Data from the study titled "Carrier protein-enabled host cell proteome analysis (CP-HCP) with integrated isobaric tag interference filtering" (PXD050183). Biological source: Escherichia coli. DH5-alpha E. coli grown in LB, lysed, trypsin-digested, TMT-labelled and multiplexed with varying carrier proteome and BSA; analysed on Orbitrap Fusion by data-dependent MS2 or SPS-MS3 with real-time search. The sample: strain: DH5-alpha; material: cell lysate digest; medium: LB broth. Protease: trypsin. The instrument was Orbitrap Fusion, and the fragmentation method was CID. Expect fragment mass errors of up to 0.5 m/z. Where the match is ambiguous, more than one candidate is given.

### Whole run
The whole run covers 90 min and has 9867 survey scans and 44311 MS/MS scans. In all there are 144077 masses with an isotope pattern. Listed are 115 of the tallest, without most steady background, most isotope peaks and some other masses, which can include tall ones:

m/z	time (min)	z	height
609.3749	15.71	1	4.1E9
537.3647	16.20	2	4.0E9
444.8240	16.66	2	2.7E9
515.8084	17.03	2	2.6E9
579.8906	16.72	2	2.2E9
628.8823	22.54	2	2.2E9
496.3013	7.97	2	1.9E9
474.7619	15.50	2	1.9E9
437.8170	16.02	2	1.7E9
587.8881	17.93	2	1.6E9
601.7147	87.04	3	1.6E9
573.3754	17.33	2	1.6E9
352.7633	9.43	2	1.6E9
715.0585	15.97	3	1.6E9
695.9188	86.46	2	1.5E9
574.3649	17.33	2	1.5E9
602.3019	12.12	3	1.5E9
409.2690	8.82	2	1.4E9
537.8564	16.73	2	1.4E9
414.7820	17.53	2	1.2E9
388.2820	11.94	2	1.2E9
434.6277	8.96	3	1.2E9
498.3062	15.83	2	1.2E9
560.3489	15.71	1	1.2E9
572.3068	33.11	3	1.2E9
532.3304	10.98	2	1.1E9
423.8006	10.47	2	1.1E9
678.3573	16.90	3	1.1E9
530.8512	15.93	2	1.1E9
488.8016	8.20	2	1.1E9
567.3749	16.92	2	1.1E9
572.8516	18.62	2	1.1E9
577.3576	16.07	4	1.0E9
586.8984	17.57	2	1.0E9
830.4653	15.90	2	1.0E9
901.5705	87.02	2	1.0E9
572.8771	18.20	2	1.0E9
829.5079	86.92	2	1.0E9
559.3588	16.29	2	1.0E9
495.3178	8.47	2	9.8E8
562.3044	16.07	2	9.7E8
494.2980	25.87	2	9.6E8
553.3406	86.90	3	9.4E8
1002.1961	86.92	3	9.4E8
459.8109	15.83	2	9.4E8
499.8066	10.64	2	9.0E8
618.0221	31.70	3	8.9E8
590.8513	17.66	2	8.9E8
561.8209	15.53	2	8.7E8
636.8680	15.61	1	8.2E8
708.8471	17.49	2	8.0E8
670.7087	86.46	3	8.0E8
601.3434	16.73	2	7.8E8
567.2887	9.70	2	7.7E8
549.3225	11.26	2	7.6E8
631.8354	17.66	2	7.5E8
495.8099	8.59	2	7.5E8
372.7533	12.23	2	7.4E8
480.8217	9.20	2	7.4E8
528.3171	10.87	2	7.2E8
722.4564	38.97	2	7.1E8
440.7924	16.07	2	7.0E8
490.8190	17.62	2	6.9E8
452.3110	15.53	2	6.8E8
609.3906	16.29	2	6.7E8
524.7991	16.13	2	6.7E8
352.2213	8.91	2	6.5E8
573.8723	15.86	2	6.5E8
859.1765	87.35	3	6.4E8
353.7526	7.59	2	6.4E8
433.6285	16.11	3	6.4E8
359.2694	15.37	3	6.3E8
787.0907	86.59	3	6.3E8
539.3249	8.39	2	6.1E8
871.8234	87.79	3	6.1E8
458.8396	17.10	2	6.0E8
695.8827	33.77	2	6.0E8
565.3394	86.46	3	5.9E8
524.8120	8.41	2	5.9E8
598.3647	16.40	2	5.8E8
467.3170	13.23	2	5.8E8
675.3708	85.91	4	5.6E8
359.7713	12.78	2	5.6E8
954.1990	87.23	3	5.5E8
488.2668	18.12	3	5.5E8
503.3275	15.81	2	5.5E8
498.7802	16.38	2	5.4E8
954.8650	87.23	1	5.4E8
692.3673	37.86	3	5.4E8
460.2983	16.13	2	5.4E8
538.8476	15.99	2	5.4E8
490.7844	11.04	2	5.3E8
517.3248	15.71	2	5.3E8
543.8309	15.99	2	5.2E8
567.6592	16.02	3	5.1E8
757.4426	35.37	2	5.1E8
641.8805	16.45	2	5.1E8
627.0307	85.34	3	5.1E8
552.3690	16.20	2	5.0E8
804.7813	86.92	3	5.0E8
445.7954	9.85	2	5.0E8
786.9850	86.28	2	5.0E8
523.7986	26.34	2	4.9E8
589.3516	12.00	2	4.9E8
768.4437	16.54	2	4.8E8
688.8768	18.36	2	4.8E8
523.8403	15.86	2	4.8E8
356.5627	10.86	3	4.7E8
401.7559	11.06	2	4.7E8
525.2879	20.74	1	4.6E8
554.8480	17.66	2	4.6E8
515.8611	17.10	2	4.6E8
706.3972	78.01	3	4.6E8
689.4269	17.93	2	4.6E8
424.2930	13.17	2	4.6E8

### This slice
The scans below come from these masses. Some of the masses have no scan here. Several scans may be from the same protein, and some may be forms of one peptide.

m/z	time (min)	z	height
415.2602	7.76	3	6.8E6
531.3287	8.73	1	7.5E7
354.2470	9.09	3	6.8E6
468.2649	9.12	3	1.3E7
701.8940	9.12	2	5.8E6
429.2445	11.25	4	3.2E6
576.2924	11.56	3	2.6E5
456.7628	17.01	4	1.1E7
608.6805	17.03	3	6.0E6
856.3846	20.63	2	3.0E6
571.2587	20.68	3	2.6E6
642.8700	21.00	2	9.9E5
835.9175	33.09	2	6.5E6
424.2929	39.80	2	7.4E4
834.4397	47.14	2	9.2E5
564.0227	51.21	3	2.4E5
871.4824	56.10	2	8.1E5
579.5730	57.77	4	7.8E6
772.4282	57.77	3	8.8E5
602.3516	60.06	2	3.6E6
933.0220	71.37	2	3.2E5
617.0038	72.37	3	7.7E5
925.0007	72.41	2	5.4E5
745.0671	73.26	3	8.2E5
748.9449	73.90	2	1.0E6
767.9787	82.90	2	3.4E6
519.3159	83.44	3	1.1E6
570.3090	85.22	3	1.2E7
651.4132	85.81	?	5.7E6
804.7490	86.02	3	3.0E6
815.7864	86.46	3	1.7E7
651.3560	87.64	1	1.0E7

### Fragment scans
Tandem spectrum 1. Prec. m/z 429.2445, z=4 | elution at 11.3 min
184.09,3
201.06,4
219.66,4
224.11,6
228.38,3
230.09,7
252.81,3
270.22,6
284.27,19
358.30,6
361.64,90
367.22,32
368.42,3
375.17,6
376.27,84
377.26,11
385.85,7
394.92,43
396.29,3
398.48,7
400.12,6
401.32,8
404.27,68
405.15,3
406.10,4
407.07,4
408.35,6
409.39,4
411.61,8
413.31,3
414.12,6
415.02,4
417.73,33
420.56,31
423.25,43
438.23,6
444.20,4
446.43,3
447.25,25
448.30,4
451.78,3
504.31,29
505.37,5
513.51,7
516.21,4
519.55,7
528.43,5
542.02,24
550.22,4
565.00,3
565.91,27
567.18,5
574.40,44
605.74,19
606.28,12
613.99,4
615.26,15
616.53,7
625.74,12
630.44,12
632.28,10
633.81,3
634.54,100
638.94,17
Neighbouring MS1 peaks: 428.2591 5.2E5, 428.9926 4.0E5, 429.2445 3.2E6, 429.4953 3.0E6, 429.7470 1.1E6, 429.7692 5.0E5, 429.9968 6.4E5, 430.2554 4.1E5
Possible sequences:
- [TMT6plex]-HAEFRPDQGAK[TMT6plex]	99%
Interpreted peaks: b3++ at 284.27, b7+++ at 361.64, b1+ at 367.22, y1+ at 376.27, y1+ 13C at 377.26, b8+++ at 404.27, b2+ at 438.23, y2+ at 447.25, y2+ 13C at 448.30, y3+ at 504.31, y3+ 13C at 505.37, b7++ at 542.02, y8++ at 574.40, b8++ at 605.74, y4-NH3+ at 615.26, y4+ at 632.28, b9++ at 634.54, y9++ at 638.94

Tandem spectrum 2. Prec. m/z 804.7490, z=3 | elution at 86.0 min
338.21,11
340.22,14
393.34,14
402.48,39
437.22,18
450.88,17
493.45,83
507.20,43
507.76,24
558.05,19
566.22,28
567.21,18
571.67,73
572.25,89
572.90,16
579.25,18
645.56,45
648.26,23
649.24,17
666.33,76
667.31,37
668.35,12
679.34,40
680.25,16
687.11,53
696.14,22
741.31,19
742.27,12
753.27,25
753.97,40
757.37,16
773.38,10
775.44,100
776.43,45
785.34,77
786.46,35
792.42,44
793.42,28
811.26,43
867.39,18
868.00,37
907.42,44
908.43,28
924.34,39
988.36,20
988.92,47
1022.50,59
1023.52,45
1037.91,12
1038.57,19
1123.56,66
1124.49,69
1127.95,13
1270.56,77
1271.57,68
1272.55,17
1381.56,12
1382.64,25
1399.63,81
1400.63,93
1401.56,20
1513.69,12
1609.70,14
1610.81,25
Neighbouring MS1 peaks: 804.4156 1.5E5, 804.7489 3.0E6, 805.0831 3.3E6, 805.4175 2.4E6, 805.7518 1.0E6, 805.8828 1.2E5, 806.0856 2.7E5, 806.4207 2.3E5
Possible sequences:
- [TMT6plex]-FTTSHPIEFTDDIIEVYR	99%
Interpreted peaks: y2+ at 338.21, y5++ at 340.22, b5++ at 402.48, y3+ at 437.22, b6++ at 450.88, b7++ at 507.20, y4+ at 566.22, b8++ at 572.25, b3+ at 579.25, b9++ at 645.56, b4-H2O+ at 648.26, b4+ at 666.33, b4+ 13C at 667.31, y5+ at 679.34, y5+ 13C at 680.25, b10++ at 696.14, b11++ at 753.27, y12++ at 757.37, y6-NH3+ or a5+ at 775.44, b5-H2O+ at 785.34, b5-H2O+ 13C at 786.46, y6+ at 792.42, y6+ 13C at 793.42, b12++ at 811.26, b13++ at 867.39, y7+ at 907.42, y7+ 13C at 908.43, b14++ at 924.34, b15++ at 988.92, y8+ at 1022.50, y8+ 13C at 1023.52, b16++ at 1037.91, y9+ at 1123.56, y10+ at 1270.56, y10+ 13C at 1271.57, y11-NH3+ at 1382.64, y11+ at 1399.63, y13+ at 1609.70

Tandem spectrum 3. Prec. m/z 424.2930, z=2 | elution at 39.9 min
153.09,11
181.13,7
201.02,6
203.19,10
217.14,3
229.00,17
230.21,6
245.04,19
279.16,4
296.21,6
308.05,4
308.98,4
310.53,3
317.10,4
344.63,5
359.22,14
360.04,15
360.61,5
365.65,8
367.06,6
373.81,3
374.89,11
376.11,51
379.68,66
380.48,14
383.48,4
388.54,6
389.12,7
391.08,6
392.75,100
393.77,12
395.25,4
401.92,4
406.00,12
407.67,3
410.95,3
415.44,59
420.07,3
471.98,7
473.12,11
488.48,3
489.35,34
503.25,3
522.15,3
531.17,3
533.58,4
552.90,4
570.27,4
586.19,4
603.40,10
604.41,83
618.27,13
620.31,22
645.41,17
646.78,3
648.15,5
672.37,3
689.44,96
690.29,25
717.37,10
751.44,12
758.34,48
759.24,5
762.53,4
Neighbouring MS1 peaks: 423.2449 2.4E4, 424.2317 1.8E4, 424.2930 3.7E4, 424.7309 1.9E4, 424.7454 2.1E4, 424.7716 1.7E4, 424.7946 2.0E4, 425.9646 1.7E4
Possible sequences: no peptide assigned

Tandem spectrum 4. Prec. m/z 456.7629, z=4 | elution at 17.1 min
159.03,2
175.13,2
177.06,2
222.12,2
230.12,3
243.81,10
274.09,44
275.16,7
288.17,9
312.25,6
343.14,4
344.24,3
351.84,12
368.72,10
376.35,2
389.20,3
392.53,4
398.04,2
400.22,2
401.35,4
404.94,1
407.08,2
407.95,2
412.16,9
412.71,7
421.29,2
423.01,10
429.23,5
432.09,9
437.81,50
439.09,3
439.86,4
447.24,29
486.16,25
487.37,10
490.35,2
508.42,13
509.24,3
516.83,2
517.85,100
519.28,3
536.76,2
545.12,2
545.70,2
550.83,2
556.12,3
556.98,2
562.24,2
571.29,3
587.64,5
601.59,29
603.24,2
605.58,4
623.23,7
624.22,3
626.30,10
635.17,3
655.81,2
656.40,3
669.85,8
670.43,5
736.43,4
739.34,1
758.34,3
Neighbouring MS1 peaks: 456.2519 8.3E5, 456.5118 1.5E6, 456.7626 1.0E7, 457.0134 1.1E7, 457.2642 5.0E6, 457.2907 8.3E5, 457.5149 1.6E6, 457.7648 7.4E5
Possible sequences:
- [TMT6plex]-K[TMT6plex]DVDVWHPDVR	99%
Interpreted peaks: imm(W) at 159.03, y1+ at 175.13, y4++ at 243.81, y2+ at 274.09, y5++ at 312.25, b2++ at 351.84, y3+ at 389.20, b7+++ at 447.24, y4+ at 486.16, b5++ at 508.42, b9+++ at 517.85, b6++ at 601.59, y5+ at 623.23, y5+ 13C at 624.22, b7++ at 669.85

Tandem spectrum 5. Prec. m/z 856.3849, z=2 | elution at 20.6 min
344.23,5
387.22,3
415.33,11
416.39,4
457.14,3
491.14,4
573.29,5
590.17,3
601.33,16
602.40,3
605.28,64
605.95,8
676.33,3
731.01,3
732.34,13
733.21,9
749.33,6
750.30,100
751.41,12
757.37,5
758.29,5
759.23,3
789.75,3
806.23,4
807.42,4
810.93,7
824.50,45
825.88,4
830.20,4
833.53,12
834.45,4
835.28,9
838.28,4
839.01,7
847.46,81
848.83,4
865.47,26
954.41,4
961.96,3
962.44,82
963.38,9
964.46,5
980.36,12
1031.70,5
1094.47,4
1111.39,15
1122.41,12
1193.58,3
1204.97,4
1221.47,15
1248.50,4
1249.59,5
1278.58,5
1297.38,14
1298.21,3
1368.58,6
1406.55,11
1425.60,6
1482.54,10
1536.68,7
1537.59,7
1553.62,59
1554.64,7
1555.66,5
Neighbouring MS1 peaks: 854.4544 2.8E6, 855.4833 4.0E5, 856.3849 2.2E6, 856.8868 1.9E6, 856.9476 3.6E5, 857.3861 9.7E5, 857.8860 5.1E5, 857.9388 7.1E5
Possible sequences:
- [TMT6plex]-GGAWMDDC[Carbamidomethyl]VGQMR	99%
Interpreted peaks: b2+ at 344.23, a3+ at 387.22, b3+ at 415.33, b3+ 13C at 416.39, y4+ at 491.14, y5+ at 590.17, b4+ at 601.33, b4+ 13C at 602.40, b5+ at 732.34, y6+ at 750.30, y6+ 13C at 751.41, parent-H2O++ at 847.46, y7+ at 865.47, b7+ at 962.44, y8+ at 980.36, y9+ at 1111.39, b8+ at 1122.41, a9+ at 1193.58, b9+ at 1221.47, b10+ at 1278.58, y10+ at 1297.38, y10+ 13C at 1298.21, y11+ at 1368.58, b11+ at 1406.55, y12+ at 1425.60, b12+ at 1537.59

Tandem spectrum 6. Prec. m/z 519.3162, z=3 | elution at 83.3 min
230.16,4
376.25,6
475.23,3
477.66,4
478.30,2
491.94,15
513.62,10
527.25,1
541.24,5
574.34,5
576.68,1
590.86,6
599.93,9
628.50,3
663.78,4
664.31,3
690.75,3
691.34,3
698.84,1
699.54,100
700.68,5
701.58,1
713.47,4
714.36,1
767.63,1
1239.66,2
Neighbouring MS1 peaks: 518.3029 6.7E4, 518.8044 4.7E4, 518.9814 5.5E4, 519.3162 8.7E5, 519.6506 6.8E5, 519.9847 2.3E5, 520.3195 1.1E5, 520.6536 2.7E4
Possible sequences:
- [TMT6plex]-AVNGLFEVVK[TMT6plex] plus a sodium ion in place of a proton (+21.982 Da), site not determined	40%
Interpreted peaks: y1+ at 376.25, y2+ at 475.23, b7++ at 491.94, parent-H2O+++ at 513.62, b8++ at 541.24, y3+ at 574.34, b9++ at 590.86, y9++ at 628.50

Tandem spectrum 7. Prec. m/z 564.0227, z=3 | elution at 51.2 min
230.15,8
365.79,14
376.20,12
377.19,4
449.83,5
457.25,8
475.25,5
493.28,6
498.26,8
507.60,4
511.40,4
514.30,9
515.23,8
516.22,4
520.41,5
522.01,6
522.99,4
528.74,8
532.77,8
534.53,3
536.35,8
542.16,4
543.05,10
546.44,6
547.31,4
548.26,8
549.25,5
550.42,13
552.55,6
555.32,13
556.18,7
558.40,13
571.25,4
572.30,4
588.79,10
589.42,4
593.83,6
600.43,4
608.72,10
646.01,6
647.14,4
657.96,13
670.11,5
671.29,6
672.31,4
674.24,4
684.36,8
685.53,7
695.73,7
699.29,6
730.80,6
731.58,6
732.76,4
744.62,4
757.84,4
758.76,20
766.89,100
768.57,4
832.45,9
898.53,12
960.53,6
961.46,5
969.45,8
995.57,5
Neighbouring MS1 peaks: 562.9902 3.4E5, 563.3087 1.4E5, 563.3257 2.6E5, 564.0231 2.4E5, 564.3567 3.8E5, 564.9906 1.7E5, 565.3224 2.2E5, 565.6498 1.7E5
Possible sequences:
- [TMT6plex]-AVNGLFEVVK[TMT6plex]R	99%
Interpreted peaks: y4++ at 365.79, b3+ at 514.30, parent-H2O+++ at 558.40, b4+ at 571.25, y8++ at 588.79, y9++ at 646.01, b5+ at 684.36, b10++ at 758.76, b7+ at 960.53, b7+ 13C at 961.46

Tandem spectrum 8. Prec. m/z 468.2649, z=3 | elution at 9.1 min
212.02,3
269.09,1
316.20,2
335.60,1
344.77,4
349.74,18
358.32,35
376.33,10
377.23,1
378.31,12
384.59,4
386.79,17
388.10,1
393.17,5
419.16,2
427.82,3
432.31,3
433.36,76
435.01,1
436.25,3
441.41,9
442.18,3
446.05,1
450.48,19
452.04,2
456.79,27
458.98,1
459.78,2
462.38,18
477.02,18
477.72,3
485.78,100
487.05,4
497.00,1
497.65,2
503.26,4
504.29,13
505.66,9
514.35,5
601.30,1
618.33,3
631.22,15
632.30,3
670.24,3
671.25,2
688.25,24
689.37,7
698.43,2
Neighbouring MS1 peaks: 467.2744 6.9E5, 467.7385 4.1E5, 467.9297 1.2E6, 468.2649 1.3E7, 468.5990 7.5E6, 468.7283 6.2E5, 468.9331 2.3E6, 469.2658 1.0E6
Possible sequences:
- [TMT6plex]-ASDQGPNAGK[TMT6plex]	99%
Interpreted peaks: b5++ at 344.77, y5++ at 358.32, y1+ at 376.33, y1+ 13C at 377.23, y6++ at 386.79, b6++ at 393.17, y2+ at 433.36, b7-H2O++ at 441.41, b7++ at 450.48, parent-H2O+++ at 462.38, b8++ at 485.78, b3+ at 503.26, y3+ at 504.29, b9++ at 514.35, y4+ at 618.33, b4+ at 631.22, b4+ 13C at 632.30, b5+ at 688.25, b5+ 13C at 689.37, y5-NH3+ at 698.43

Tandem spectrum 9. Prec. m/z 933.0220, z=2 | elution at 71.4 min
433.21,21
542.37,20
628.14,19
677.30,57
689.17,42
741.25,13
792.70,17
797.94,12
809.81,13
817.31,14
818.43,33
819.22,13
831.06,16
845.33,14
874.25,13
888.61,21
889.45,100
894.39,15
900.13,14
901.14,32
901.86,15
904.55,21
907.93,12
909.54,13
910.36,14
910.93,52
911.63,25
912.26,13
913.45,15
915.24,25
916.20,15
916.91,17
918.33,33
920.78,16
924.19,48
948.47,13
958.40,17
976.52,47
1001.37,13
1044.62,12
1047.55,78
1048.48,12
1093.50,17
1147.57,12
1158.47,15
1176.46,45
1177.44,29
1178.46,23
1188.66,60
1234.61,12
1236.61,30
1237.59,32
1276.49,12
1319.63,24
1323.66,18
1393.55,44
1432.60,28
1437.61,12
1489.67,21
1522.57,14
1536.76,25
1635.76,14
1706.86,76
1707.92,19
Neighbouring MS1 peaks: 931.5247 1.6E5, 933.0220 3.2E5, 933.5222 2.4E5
Possible sequences:
- [TMT6plex]-VVNFEGTPDMIGK[TMT6plex]	99%
Interpreted peaks: y2+ at 433.21, b3+ at 542.37, y4+ at 677.30, b5+ at 818.43, y6+ at 889.45, parent-H2O++ at 924.19, a7+ at 948.47, b7-H2O+ at 958.40, b7+ at 976.52, y8+ at 1047.55, y8+ 13C at 1048.48, y9+ at 1176.46, y9+ 13C at 1177.44, b9+ at 1188.66, b10+ at 1319.63, y10+ at 1323.66, b11+ at 1432.60, y11+ at 1437.61, b12+ at 1489.67, y12+ at 1536.76

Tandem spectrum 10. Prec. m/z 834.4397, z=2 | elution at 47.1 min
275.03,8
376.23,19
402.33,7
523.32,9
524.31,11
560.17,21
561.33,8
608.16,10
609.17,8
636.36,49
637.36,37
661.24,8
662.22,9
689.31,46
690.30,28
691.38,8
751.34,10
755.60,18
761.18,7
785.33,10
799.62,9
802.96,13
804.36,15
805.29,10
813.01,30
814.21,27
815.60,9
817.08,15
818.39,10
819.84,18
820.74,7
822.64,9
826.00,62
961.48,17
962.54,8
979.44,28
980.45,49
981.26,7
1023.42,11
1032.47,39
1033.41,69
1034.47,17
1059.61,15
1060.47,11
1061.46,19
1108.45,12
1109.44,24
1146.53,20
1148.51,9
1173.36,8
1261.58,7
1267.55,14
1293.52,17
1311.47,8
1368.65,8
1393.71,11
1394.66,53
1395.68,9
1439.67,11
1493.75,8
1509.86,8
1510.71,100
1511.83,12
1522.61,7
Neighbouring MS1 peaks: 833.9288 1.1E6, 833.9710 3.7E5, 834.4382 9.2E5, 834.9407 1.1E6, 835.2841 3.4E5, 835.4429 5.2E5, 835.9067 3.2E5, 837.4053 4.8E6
Possible sequences:
- [TMT6plex]-GGSEEPMDLFK[TMT6plex]	99%
Interpreted peaks: y1+ at 376.23, y2+ at 523.32, b4+ at 560.17, b4+ 13C at 561.33, y3+ at 636.36, a5+ at 661.24, b5+ at 689.31, y4+ at 751.34, y6-H2O+ at 961.48, y6-H2O+ 13C at 962.54, y6+ at 979.44, b8+ at 1032.47, y7+ at 1108.45

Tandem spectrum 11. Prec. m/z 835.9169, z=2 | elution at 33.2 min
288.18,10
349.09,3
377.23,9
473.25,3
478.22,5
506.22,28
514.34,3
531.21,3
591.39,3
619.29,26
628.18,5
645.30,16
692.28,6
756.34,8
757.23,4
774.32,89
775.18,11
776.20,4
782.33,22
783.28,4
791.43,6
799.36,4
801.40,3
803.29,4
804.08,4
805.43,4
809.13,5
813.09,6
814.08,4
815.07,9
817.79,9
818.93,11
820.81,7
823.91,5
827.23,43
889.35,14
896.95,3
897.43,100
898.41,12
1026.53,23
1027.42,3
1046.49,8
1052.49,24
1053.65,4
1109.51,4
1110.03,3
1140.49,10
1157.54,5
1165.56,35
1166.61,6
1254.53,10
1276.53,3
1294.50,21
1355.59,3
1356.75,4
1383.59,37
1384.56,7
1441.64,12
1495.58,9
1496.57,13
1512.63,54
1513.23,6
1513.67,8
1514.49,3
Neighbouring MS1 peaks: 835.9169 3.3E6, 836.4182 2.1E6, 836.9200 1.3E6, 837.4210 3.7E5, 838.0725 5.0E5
Possible sequences:
- [TMT6plex]-FELYDENNELR	99%
Interpreted peaks: y2+ at 288.18, b1+ at 377.23, a2+ at 478.22, b2+ at 506.22, y4+ at 531.21, a3+ at 591.39, b3+ at 619.29, y5-NH3+ at 628.18, y5+ at 645.30, y6-H2O+ at 756.34, y6+ at 774.32, y6+ 13C at 775.18, b4+ at 782.33, b4+ 13C at 783.28, parent-H2O++ at 827.23, y7+ at 889.35, b5+ at 897.43, b5+ 13C at 898.41, b6+ at 1026.53, b6+ 13C at 1027.42, y8+ at 1052.49, y8+ 13C at 1053.65, b7+ at 1140.49, y9+ at 1165.56, y9+ 13C at 1166.61, b8+ at 1254.53, y10-H2O+ at 1276.53, y10+ at 1294.50, a9+ at 1355.59, b9+ at 1383.59, b9+ 13C at 1384.56, b10+ at 1496.57

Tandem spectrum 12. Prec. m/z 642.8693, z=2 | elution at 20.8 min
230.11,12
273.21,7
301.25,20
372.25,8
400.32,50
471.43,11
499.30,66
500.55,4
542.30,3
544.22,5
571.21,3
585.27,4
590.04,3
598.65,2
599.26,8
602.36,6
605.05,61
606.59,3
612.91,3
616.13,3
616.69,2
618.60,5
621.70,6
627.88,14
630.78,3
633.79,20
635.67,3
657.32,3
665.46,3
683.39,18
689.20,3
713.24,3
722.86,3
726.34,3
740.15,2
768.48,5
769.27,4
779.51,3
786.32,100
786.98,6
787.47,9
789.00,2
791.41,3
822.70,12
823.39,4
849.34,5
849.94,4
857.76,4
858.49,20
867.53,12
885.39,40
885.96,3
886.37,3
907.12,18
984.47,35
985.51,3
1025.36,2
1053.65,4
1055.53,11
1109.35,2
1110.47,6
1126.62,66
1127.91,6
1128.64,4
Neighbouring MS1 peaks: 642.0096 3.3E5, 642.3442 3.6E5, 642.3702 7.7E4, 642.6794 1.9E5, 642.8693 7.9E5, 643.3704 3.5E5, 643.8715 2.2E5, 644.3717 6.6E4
Possible sequences:
- [TMT6plex]-AVVPSPSWGR	99%
Interpreted peaks: a1+ at 273.21, b1+ at 301.25, a2+ at 372.25, b2+ at 400.32, a3+ at 471.43, b3+ at 499.30, y5-NH3+ at 585.27, y5+ at 602.36, parent-H2O++ at 633.79, b5-H2O+ at 665.46, b5+ at 683.39, y7+ at 786.32, b7+ at 867.53, y8+ at 885.39, y9+ at 984.47, y9+ 13C at 985.51, b8+ at 1053.65

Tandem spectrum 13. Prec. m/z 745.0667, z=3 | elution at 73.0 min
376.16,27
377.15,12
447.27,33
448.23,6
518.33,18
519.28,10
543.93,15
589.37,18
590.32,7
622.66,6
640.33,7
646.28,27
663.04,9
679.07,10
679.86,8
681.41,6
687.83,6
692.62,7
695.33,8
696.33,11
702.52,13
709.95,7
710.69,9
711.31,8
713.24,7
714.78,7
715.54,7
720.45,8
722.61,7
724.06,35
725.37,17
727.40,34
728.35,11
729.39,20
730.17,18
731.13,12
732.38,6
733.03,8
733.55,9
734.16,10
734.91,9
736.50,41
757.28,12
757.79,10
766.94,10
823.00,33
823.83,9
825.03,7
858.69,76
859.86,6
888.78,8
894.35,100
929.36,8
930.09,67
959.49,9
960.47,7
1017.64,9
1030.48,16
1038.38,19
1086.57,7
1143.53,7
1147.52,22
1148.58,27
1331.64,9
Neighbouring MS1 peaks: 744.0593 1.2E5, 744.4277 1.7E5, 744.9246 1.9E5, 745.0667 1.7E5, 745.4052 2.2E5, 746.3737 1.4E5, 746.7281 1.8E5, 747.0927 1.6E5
Possible sequences:
- [TMT6plex]-TDEAELAGMPESALAAAK[TMT6plex]	99%
Interpreted peaks: y1+ at 376.16, y2+ at 447.27, y2+ 13C at 448.23, y3+ at 518.33, y9++ at 543.93, y4+ at 589.37, y4+ 13C at 590.32, b4+ at 646.28, b11++ at 687.83, y5+ at 702.52, b5-H2O+ or b13-H2O++ at 757.28, b14++ at 823.00, b15++ at 858.69, y16++ or b16++ at 894.35, b17++ at 929.36, b7+ at 959.49, b7+ 13C at 960.47, y9+ at 1086.57, b9+ at 1147.52

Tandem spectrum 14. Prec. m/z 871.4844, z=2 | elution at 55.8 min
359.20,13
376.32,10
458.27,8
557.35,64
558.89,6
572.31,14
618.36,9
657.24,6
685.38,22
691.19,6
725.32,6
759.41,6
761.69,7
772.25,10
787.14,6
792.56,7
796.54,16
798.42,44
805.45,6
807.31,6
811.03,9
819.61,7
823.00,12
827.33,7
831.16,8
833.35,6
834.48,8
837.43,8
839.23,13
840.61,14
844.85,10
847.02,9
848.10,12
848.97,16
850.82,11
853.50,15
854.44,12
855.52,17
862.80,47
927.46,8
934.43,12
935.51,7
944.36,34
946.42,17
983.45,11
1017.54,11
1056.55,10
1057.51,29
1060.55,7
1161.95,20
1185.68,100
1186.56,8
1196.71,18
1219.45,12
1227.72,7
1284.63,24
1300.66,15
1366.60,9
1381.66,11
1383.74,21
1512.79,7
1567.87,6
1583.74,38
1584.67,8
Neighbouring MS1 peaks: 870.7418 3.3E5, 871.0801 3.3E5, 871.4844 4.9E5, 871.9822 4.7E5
Possible sequences:
- [TMT6plex]-EVNLLGQNVNAWR	99%
Interpreted peaks: b1+ at 359.20, b2+ at 458.27, b3+ at 572.31, b4+ at 685.38, y6+ at 759.41, b5+ at 798.42, b6-H2O+ at 837.43, b6+ at 855.52, parent-H2O++ at 862.80, y8-NH3+ at 927.46, y8+ at 944.36, b7+ at 983.45, y9+ at 1057.51, b9+ at 1196.71, y11+ at 1284.63, b11+ at 1381.66, y12+ at 1383.74, b12+ at 1567.87

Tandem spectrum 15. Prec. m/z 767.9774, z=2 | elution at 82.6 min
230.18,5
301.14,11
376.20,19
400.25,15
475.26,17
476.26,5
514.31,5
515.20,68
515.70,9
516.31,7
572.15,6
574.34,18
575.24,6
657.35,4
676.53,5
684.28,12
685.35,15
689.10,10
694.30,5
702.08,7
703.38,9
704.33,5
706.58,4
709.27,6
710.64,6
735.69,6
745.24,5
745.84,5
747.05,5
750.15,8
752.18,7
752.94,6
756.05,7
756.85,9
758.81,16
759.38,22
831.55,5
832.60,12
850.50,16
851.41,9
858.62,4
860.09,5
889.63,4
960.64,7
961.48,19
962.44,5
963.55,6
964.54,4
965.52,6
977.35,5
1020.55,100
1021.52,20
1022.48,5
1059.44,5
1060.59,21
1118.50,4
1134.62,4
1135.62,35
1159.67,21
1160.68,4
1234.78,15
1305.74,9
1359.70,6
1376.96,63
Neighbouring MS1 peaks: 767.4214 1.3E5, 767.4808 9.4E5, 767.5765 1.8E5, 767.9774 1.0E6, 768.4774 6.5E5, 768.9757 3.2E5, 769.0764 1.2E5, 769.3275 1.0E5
Possible sequences:
- [TMT6plex]-AVN[Deamidated]GLFEVVK[TMT6plex]	90%
Interpreted peaks: b1+ at 301.14, y1+ at 376.20, b2+ at 400.25, y2+ at 475.26, y2+ 13C at 476.26, b3+ at 515.20, b4+ at 572.15, y3+ at 574.34, y3+ 13C at 575.24, a5+ at 657.35, b5+ at 685.35, y4+ at 703.38, y4+ 13C at 704.33, parent-H2O++ at 758.81, b6+ or y5-H2O+ at 832.60, y5+ at 850.50, y5+ 13C at 851.41, b7+ at 961.48, b7+ 13C at 962.44, y6+ at 963.55, y6+ 13C at 964.54, y7+ at 1020.55, y7+ 13C at 1021.52, b8+ at 1060.59, y8-NH3+ at 1118.50, y8+ at 1135.62, b9+ at 1159.67, b9+ 13C at 1160.68, y9+ at 1234.78

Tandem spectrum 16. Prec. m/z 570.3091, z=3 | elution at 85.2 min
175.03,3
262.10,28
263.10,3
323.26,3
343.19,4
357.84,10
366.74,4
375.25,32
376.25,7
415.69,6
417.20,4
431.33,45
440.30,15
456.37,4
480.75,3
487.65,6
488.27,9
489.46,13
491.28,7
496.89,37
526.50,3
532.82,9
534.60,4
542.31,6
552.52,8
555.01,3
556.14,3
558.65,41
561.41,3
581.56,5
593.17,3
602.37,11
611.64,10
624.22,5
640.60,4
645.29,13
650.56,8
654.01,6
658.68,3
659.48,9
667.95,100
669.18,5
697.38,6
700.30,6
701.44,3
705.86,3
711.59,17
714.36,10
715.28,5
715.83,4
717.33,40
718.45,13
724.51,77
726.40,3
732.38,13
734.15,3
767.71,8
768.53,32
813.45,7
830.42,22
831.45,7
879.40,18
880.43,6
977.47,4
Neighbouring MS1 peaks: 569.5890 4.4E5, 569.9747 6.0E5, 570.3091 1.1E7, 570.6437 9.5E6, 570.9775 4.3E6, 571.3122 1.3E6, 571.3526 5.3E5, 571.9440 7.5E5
Possible sequences:
- [TMT6plex]-ETGQSFLDNILSR	99%
Interpreted peaks: y1+ at 175.03, y2+ at 262.10, y3+ at 375.25, y3+ 13C at 376.25, y7++ at 415.69, b6-H2O++ at 431.33, b6++ at 440.30, y4+ at 488.27, y8++ at 489.46, b7++ at 496.89, y9++ at 532.82, y5+ at 602.37, b9++ at 611.64, b4+ at 645.29, b10++ at 667.95, y6-NH3+ at 700.30, y6-NH3+ 13C at 701.44, b5-H2O+ at 714.36, y6+ at 717.33, y6+ 13C at 718.45, b11++ at 724.51, b5+ at 732.38, y7-NH3+ at 813.45, y7+ at 830.42, y7+ 13C at 831.45, b6+ at 879.40, b6+ 13C at 880.43, y8+ at 977.47

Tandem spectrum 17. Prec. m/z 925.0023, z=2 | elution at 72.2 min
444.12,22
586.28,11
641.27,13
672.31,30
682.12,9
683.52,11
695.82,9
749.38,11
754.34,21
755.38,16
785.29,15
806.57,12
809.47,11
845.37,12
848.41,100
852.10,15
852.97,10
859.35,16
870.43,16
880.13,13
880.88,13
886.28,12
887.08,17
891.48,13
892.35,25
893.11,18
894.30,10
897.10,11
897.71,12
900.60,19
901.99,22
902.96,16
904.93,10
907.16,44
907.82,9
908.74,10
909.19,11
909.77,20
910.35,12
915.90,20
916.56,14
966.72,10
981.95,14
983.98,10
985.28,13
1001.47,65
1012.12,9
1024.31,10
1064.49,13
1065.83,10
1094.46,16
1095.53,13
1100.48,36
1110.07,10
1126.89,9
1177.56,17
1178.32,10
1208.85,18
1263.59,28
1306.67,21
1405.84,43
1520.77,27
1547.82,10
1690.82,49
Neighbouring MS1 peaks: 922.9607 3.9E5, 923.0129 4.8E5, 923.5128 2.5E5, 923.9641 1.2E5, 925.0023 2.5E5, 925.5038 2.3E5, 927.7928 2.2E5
Possible sequences:
- [TMT6plex]-VDVEITDVYPNSLR	99%
Interpreted peaks: b2+ at 444.12, y5+ at 586.28, b4+ at 672.31, y6+ at 749.38, b5+ at 785.29, y7+ at 848.41, parent-H2O++ at 915.90, b7+ at 1001.47, y9+ at 1064.49, b8+ at 1100.48, y10+ at 1177.56, b9+ at 1263.59, y11+ at 1306.67, y12+ at 1405.84, y13+ at 1520.77

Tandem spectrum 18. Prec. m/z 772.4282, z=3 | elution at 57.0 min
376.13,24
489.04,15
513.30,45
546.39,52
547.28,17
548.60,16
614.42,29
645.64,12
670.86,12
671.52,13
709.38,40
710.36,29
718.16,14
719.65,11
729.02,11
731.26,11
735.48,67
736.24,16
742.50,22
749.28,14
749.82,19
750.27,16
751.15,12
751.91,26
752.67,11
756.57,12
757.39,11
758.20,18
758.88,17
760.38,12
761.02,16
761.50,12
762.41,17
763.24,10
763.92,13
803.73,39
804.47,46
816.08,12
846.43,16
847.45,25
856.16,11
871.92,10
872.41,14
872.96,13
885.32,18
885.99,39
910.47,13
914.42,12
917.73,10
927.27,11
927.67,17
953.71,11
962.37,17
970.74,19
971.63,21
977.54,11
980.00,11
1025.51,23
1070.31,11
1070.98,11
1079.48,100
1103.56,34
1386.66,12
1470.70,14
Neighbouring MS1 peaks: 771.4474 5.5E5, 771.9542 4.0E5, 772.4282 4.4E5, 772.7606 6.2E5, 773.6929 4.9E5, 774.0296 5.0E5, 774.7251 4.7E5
Possible sequences:
- [TMT6plex]-GREPQLDAMLEHYGIK[TMT6plex]	99%
Interpreted peaks: y1+ at 376.13, b7++ at 513.30, y3+ at 546.39, y3+ 13C at 547.28, b9++ at 614.42, b10++ at 670.86, y4+ at 709.38, b11++ at 735.48, y11++ at 760.38, b12++ at 803.73, y5+ at 846.43, y13++ at 872.41, b13++ at 885.32, b6+ at 910.47, b14++ at 914.42, b15++ at 970.74, b7+ at 1025.51

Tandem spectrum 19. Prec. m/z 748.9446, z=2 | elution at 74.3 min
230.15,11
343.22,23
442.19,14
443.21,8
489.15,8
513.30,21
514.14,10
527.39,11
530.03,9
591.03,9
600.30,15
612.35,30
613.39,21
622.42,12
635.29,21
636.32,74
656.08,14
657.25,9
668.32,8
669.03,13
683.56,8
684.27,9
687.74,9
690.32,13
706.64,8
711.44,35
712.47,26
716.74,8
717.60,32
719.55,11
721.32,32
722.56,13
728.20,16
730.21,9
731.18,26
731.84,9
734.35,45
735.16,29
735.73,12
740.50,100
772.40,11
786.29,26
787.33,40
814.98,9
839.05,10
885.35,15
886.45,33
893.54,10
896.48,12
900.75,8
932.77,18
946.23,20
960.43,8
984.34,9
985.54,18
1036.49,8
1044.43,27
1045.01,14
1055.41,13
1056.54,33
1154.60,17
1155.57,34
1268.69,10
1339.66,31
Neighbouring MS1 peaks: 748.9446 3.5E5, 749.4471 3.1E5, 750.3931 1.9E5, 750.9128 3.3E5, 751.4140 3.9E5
Against scan 12, the neutral mass is about 212.15 Da heavier. Recurring here: that scan's y7+, y8+ and y9+. Shifted by that mass: that scan's b1+ to 513.30 (b3+ here), b2+ to 612.35 (b4+ here), b3+ to 711.44 (b5+ here).
Possible sequences:
- [TMT6plex]-LVAVVPSPSWGR	90%
Interpreted peaks: b1+ at 343.22, b2+ at 442.19, b3+ at 513.30, b4+ at 612.35, b5+ at 711.44, y7+ at 786.29, y8+ at 885.35, y9+ at 984.34, y10+ at 1055.41, y11+ at 1154.60

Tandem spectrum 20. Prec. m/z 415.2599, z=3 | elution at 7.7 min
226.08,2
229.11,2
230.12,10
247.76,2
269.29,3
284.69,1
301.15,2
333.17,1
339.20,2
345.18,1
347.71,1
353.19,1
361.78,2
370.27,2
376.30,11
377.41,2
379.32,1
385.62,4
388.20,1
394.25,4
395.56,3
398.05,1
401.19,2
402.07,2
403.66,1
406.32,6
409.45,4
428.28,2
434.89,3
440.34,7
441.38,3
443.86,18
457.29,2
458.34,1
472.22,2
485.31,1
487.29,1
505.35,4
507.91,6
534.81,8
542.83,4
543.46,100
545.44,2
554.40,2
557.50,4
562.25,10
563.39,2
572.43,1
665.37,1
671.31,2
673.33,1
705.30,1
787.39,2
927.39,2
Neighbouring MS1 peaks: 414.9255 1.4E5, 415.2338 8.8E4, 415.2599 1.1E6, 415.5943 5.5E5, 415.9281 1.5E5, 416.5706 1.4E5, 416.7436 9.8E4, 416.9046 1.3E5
Possible sequences:
- [TMT6plex]-ARPQGEK[TMT6plex]	99%
Interpreted peaks: b1+ at 301.15, y1+ at 376.30, y1+ 13C at 377.41, y5++ at 394.25, b6++ at 434.89, b2-NH3+ at 440.34, b2-NH3+ 13C at 441.38, y6++ at 472.22, y2+ at 505.35, b3+ at 554.40, y3+ at 562.25, y3+ 13C at 563.39

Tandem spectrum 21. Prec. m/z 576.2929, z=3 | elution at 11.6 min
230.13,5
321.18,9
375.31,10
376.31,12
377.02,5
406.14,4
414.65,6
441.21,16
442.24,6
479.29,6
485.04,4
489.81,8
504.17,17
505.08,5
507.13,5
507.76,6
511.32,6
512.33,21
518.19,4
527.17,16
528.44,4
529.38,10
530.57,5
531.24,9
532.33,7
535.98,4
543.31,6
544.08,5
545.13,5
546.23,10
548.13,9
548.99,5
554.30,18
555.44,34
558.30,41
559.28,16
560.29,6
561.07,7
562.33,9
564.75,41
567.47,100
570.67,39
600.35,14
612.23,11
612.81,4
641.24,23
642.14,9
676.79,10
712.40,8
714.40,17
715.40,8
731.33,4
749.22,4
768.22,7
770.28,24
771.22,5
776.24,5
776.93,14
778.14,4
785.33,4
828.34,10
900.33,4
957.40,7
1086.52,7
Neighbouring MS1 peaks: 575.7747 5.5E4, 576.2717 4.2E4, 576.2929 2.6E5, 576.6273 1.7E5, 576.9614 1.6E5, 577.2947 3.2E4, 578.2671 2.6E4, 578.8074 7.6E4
Possible sequences:
- [TMT6plex]-VLSANNEEHEAER	99%
Interpreted peaks: y5++ at 321.18, b6++ at 414.65, y7-H2O++ at 441.21, b7++ at 479.29, y4+ at 504.17, y4+ 13C at 505.08, y8++ at 507.13, b3-H2O+ at 511.32, b3+ at 529.38, y9-H2O++ at 555.44, b4+ at 600.35, b9++ at 612.23, y5+ at 641.24, y5+ 13C at 642.14, b10++ at 676.79, b11++ at 712.40, b5+ at 714.40, b5+ 13C at 715.40, y6+ at 770.28, y6+ 13C at 771.22, b12++ at 776.93, b6+ at 828.34, b7+ at 957.40, b8+ at 1086.52

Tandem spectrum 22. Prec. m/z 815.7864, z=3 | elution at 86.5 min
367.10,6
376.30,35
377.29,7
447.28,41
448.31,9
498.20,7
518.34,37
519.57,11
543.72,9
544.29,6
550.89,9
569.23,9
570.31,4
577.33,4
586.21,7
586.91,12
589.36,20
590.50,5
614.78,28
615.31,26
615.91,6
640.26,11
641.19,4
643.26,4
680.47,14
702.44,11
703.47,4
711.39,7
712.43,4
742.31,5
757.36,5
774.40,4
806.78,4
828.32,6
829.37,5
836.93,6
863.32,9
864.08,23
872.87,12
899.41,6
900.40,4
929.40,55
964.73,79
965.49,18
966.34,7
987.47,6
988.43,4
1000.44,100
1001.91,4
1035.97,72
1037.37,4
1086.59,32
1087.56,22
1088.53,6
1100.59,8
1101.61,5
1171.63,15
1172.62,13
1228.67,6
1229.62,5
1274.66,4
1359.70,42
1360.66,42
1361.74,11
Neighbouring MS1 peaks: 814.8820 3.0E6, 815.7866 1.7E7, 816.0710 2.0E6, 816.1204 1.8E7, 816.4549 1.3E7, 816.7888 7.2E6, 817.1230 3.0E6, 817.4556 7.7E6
Relative to scan 13, this peptide measures about 212.16 Da heavier. The peaks in common include that scan's y1+, y2+, y3+, y4+, y5+, y9+ and y9++. Shifted by that mass, divided by the ion's charge: scan 13's b7+ to 1171.63 (b9+ here), b9+ to 1359.70 (b11+ here), b14++ to 929.40 (b16++ here), b15++ to 964.73 (b17++ here).
Possible sequences:
- [TMT6plex]-LVTDEAELAGMPESALAAAK[TMT6plex]	99%
Interpreted peaks: y1+ at 376.30, y1+ 13C at 377.29, y2+ at 447.28, y2+ 13C at 448.31, y3+ at 518.34, y9++ at 543.72, b8++ at 550.89, y4+ at 589.36, y4+ 13C at 590.50, b10++ at 614.78, b11++ at 680.47, y5+ at 702.44, y5+ 13C at 703.47, b14++ at 836.93, b15-H2O++ at 863.32, b15++ at 872.87, b16++ at 929.40, b17++ at 964.73, b7+ at 987.47, b7+ 13C at 988.43, b18++ at 1000.44, b19++ at 1035.97, y9+ at 1086.59, y9+ 13C at 1087.56, b8+ at 1100.59, b8+ 13C at 1101.61, b9+ at 1171.63, b9+ 13C at 1172.62, b10+ at 1228.67, b10+ 13C at 1229.62, y11+ at 1274.66, b11+ at 1359.70, b11+ 13C at 1360.66

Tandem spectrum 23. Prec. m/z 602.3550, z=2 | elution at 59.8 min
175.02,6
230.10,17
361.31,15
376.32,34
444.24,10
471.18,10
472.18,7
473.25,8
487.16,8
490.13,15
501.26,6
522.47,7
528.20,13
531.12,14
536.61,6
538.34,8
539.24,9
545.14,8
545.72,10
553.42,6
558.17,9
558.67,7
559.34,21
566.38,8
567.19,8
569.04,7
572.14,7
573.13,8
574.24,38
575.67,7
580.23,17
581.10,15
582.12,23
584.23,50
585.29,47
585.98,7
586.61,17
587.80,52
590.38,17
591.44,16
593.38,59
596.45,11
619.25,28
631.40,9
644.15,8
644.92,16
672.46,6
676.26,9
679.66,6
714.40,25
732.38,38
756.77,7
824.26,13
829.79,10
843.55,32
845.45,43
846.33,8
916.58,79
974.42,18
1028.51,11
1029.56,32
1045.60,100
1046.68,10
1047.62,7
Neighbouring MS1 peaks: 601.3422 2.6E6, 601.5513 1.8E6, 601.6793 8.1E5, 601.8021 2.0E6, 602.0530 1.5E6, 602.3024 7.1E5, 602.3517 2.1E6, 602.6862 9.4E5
Possible sequences:
- [TMT6plex]-MEEILALR	99%
Interpreted peaks: y1+ at 175.02, b1+ at 361.31, b2+ at 490.13, parent-H2O++ at 593.38, b3+ at 619.25, y6+ or b4-H2O+ at 714.40, b4+ at 732.38, y7+ at 843.55, b5+ at 845.45, b5+ 13C at 846.33, b6+ at 916.58, b7+ at 1029.56

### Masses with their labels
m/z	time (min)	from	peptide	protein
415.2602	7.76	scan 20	[TMT6plex]-ARPQGEK[TMT6plex]	prlC
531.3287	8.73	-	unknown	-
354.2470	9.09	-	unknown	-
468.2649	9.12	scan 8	[TMT6plex]-ASDQGPNAGK[TMT6plex]	prlC
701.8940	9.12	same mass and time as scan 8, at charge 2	[TMT6plex]-ASDQGPNAGK[TMT6plex]	prlC
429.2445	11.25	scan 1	[TMT6plex]-HAEFRPDQGAK[TMT6plex]	prlC
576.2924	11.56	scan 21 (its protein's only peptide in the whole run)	[TMT6plex]-VLSANNEEHEAER	rep (rests on one peptide)
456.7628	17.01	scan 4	[TMT6plex]-K[TMT6plex]DVDVWHPDVR	prlC
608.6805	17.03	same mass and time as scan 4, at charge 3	[TMT6plex]-K[TMT6plex]DVDVWHPDVR	prlC
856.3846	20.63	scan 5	[TMT6plex]-GGAWMDDC[Carbamidomethyl]VGQMR	prlC
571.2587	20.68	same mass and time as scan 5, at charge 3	[TMT6plex]-GGAWMDDC[Carbamidomethyl]VGQMR	prlC
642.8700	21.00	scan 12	[TMT6plex]-AVVPSPSWGR	prlC
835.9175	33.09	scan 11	[TMT6plex]-FELYDENNELR	prlC
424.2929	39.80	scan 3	unknown	-
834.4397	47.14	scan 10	[TMT6plex]-GGSEEPMDLFK[TMT6plex]	prlC
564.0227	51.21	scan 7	[TMT6plex]-AVNGLFEVVK[TMT6plex]R	prlC
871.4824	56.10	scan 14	[TMT6plex]-EVNLLGQNVNAWR	miaB
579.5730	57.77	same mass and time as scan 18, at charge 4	[TMT6plex]-GREPQLDAMLEHYGIK[TMT6plex]	prlC
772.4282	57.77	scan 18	[TMT6plex]-GREPQLDAMLEHYGIK[TMT6plex]	prlC
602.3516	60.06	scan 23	[TMT6plex]-MEEILALR	prlC
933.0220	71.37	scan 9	[TMT6plex]-VVNFEGTPDMIGK[TMT6plex]	miaB
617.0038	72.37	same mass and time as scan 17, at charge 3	[TMT6plex]-VDVEITDVYPNSLR	miaB
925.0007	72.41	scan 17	[TMT6plex]-VDVEITDVYPNSLR	miaB
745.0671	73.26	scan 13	[TMT6plex]-TDEAELAGMPESALAAAK[TMT6plex]	prlC
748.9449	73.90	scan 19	[TMT6plex]-LVAVVPSPSWGR	prlC
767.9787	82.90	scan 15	[TMT6plex]-AVN[Deamidated]GLFEVVK[TMT6plex]	prlC
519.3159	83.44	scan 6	[TMT6plex]-AVNGLFEVVK[TMT6plex] with a sodium ion in place of a proton (+21.982 Da) (unlocalised) (only a guess)	prlC, if the peptide is right
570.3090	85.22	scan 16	[TMT6plex]-ETGQSFLDNILSR	prlC
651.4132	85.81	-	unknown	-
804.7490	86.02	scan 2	[TMT6plex]-FTTSHPIEFTDDIIEVYR	miaB
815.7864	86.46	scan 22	[TMT6plex]-LVTDEAELAGMPESALAAAK[TMT6plex]	prlC
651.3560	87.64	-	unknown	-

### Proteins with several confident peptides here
- Scans 1, 4, 5, 7, 8, 10, 11, 12, 13, 15, 16, 18, 19, 20, 22 and 23: 16 peptides of Oligopeptidase A (prlC, P27298). These scans cover residues 180-199, 243-252, 259-266, 305-311, 362-372, 382-392, 394-404, 419-431, 562-572, 583-594, 637-660 and 664-679 of its 680 residues. Scan 6 may belong here too.
- Scans 2, 9, 14 and 17: 4 peptides of tRNA-2-methylthio-N(6)-dimethylallyladenosine synthase (miaB, P0AEI3). These scans cover residues 195-207, 236-253, 409-421 and 423-436 of its 474 residues.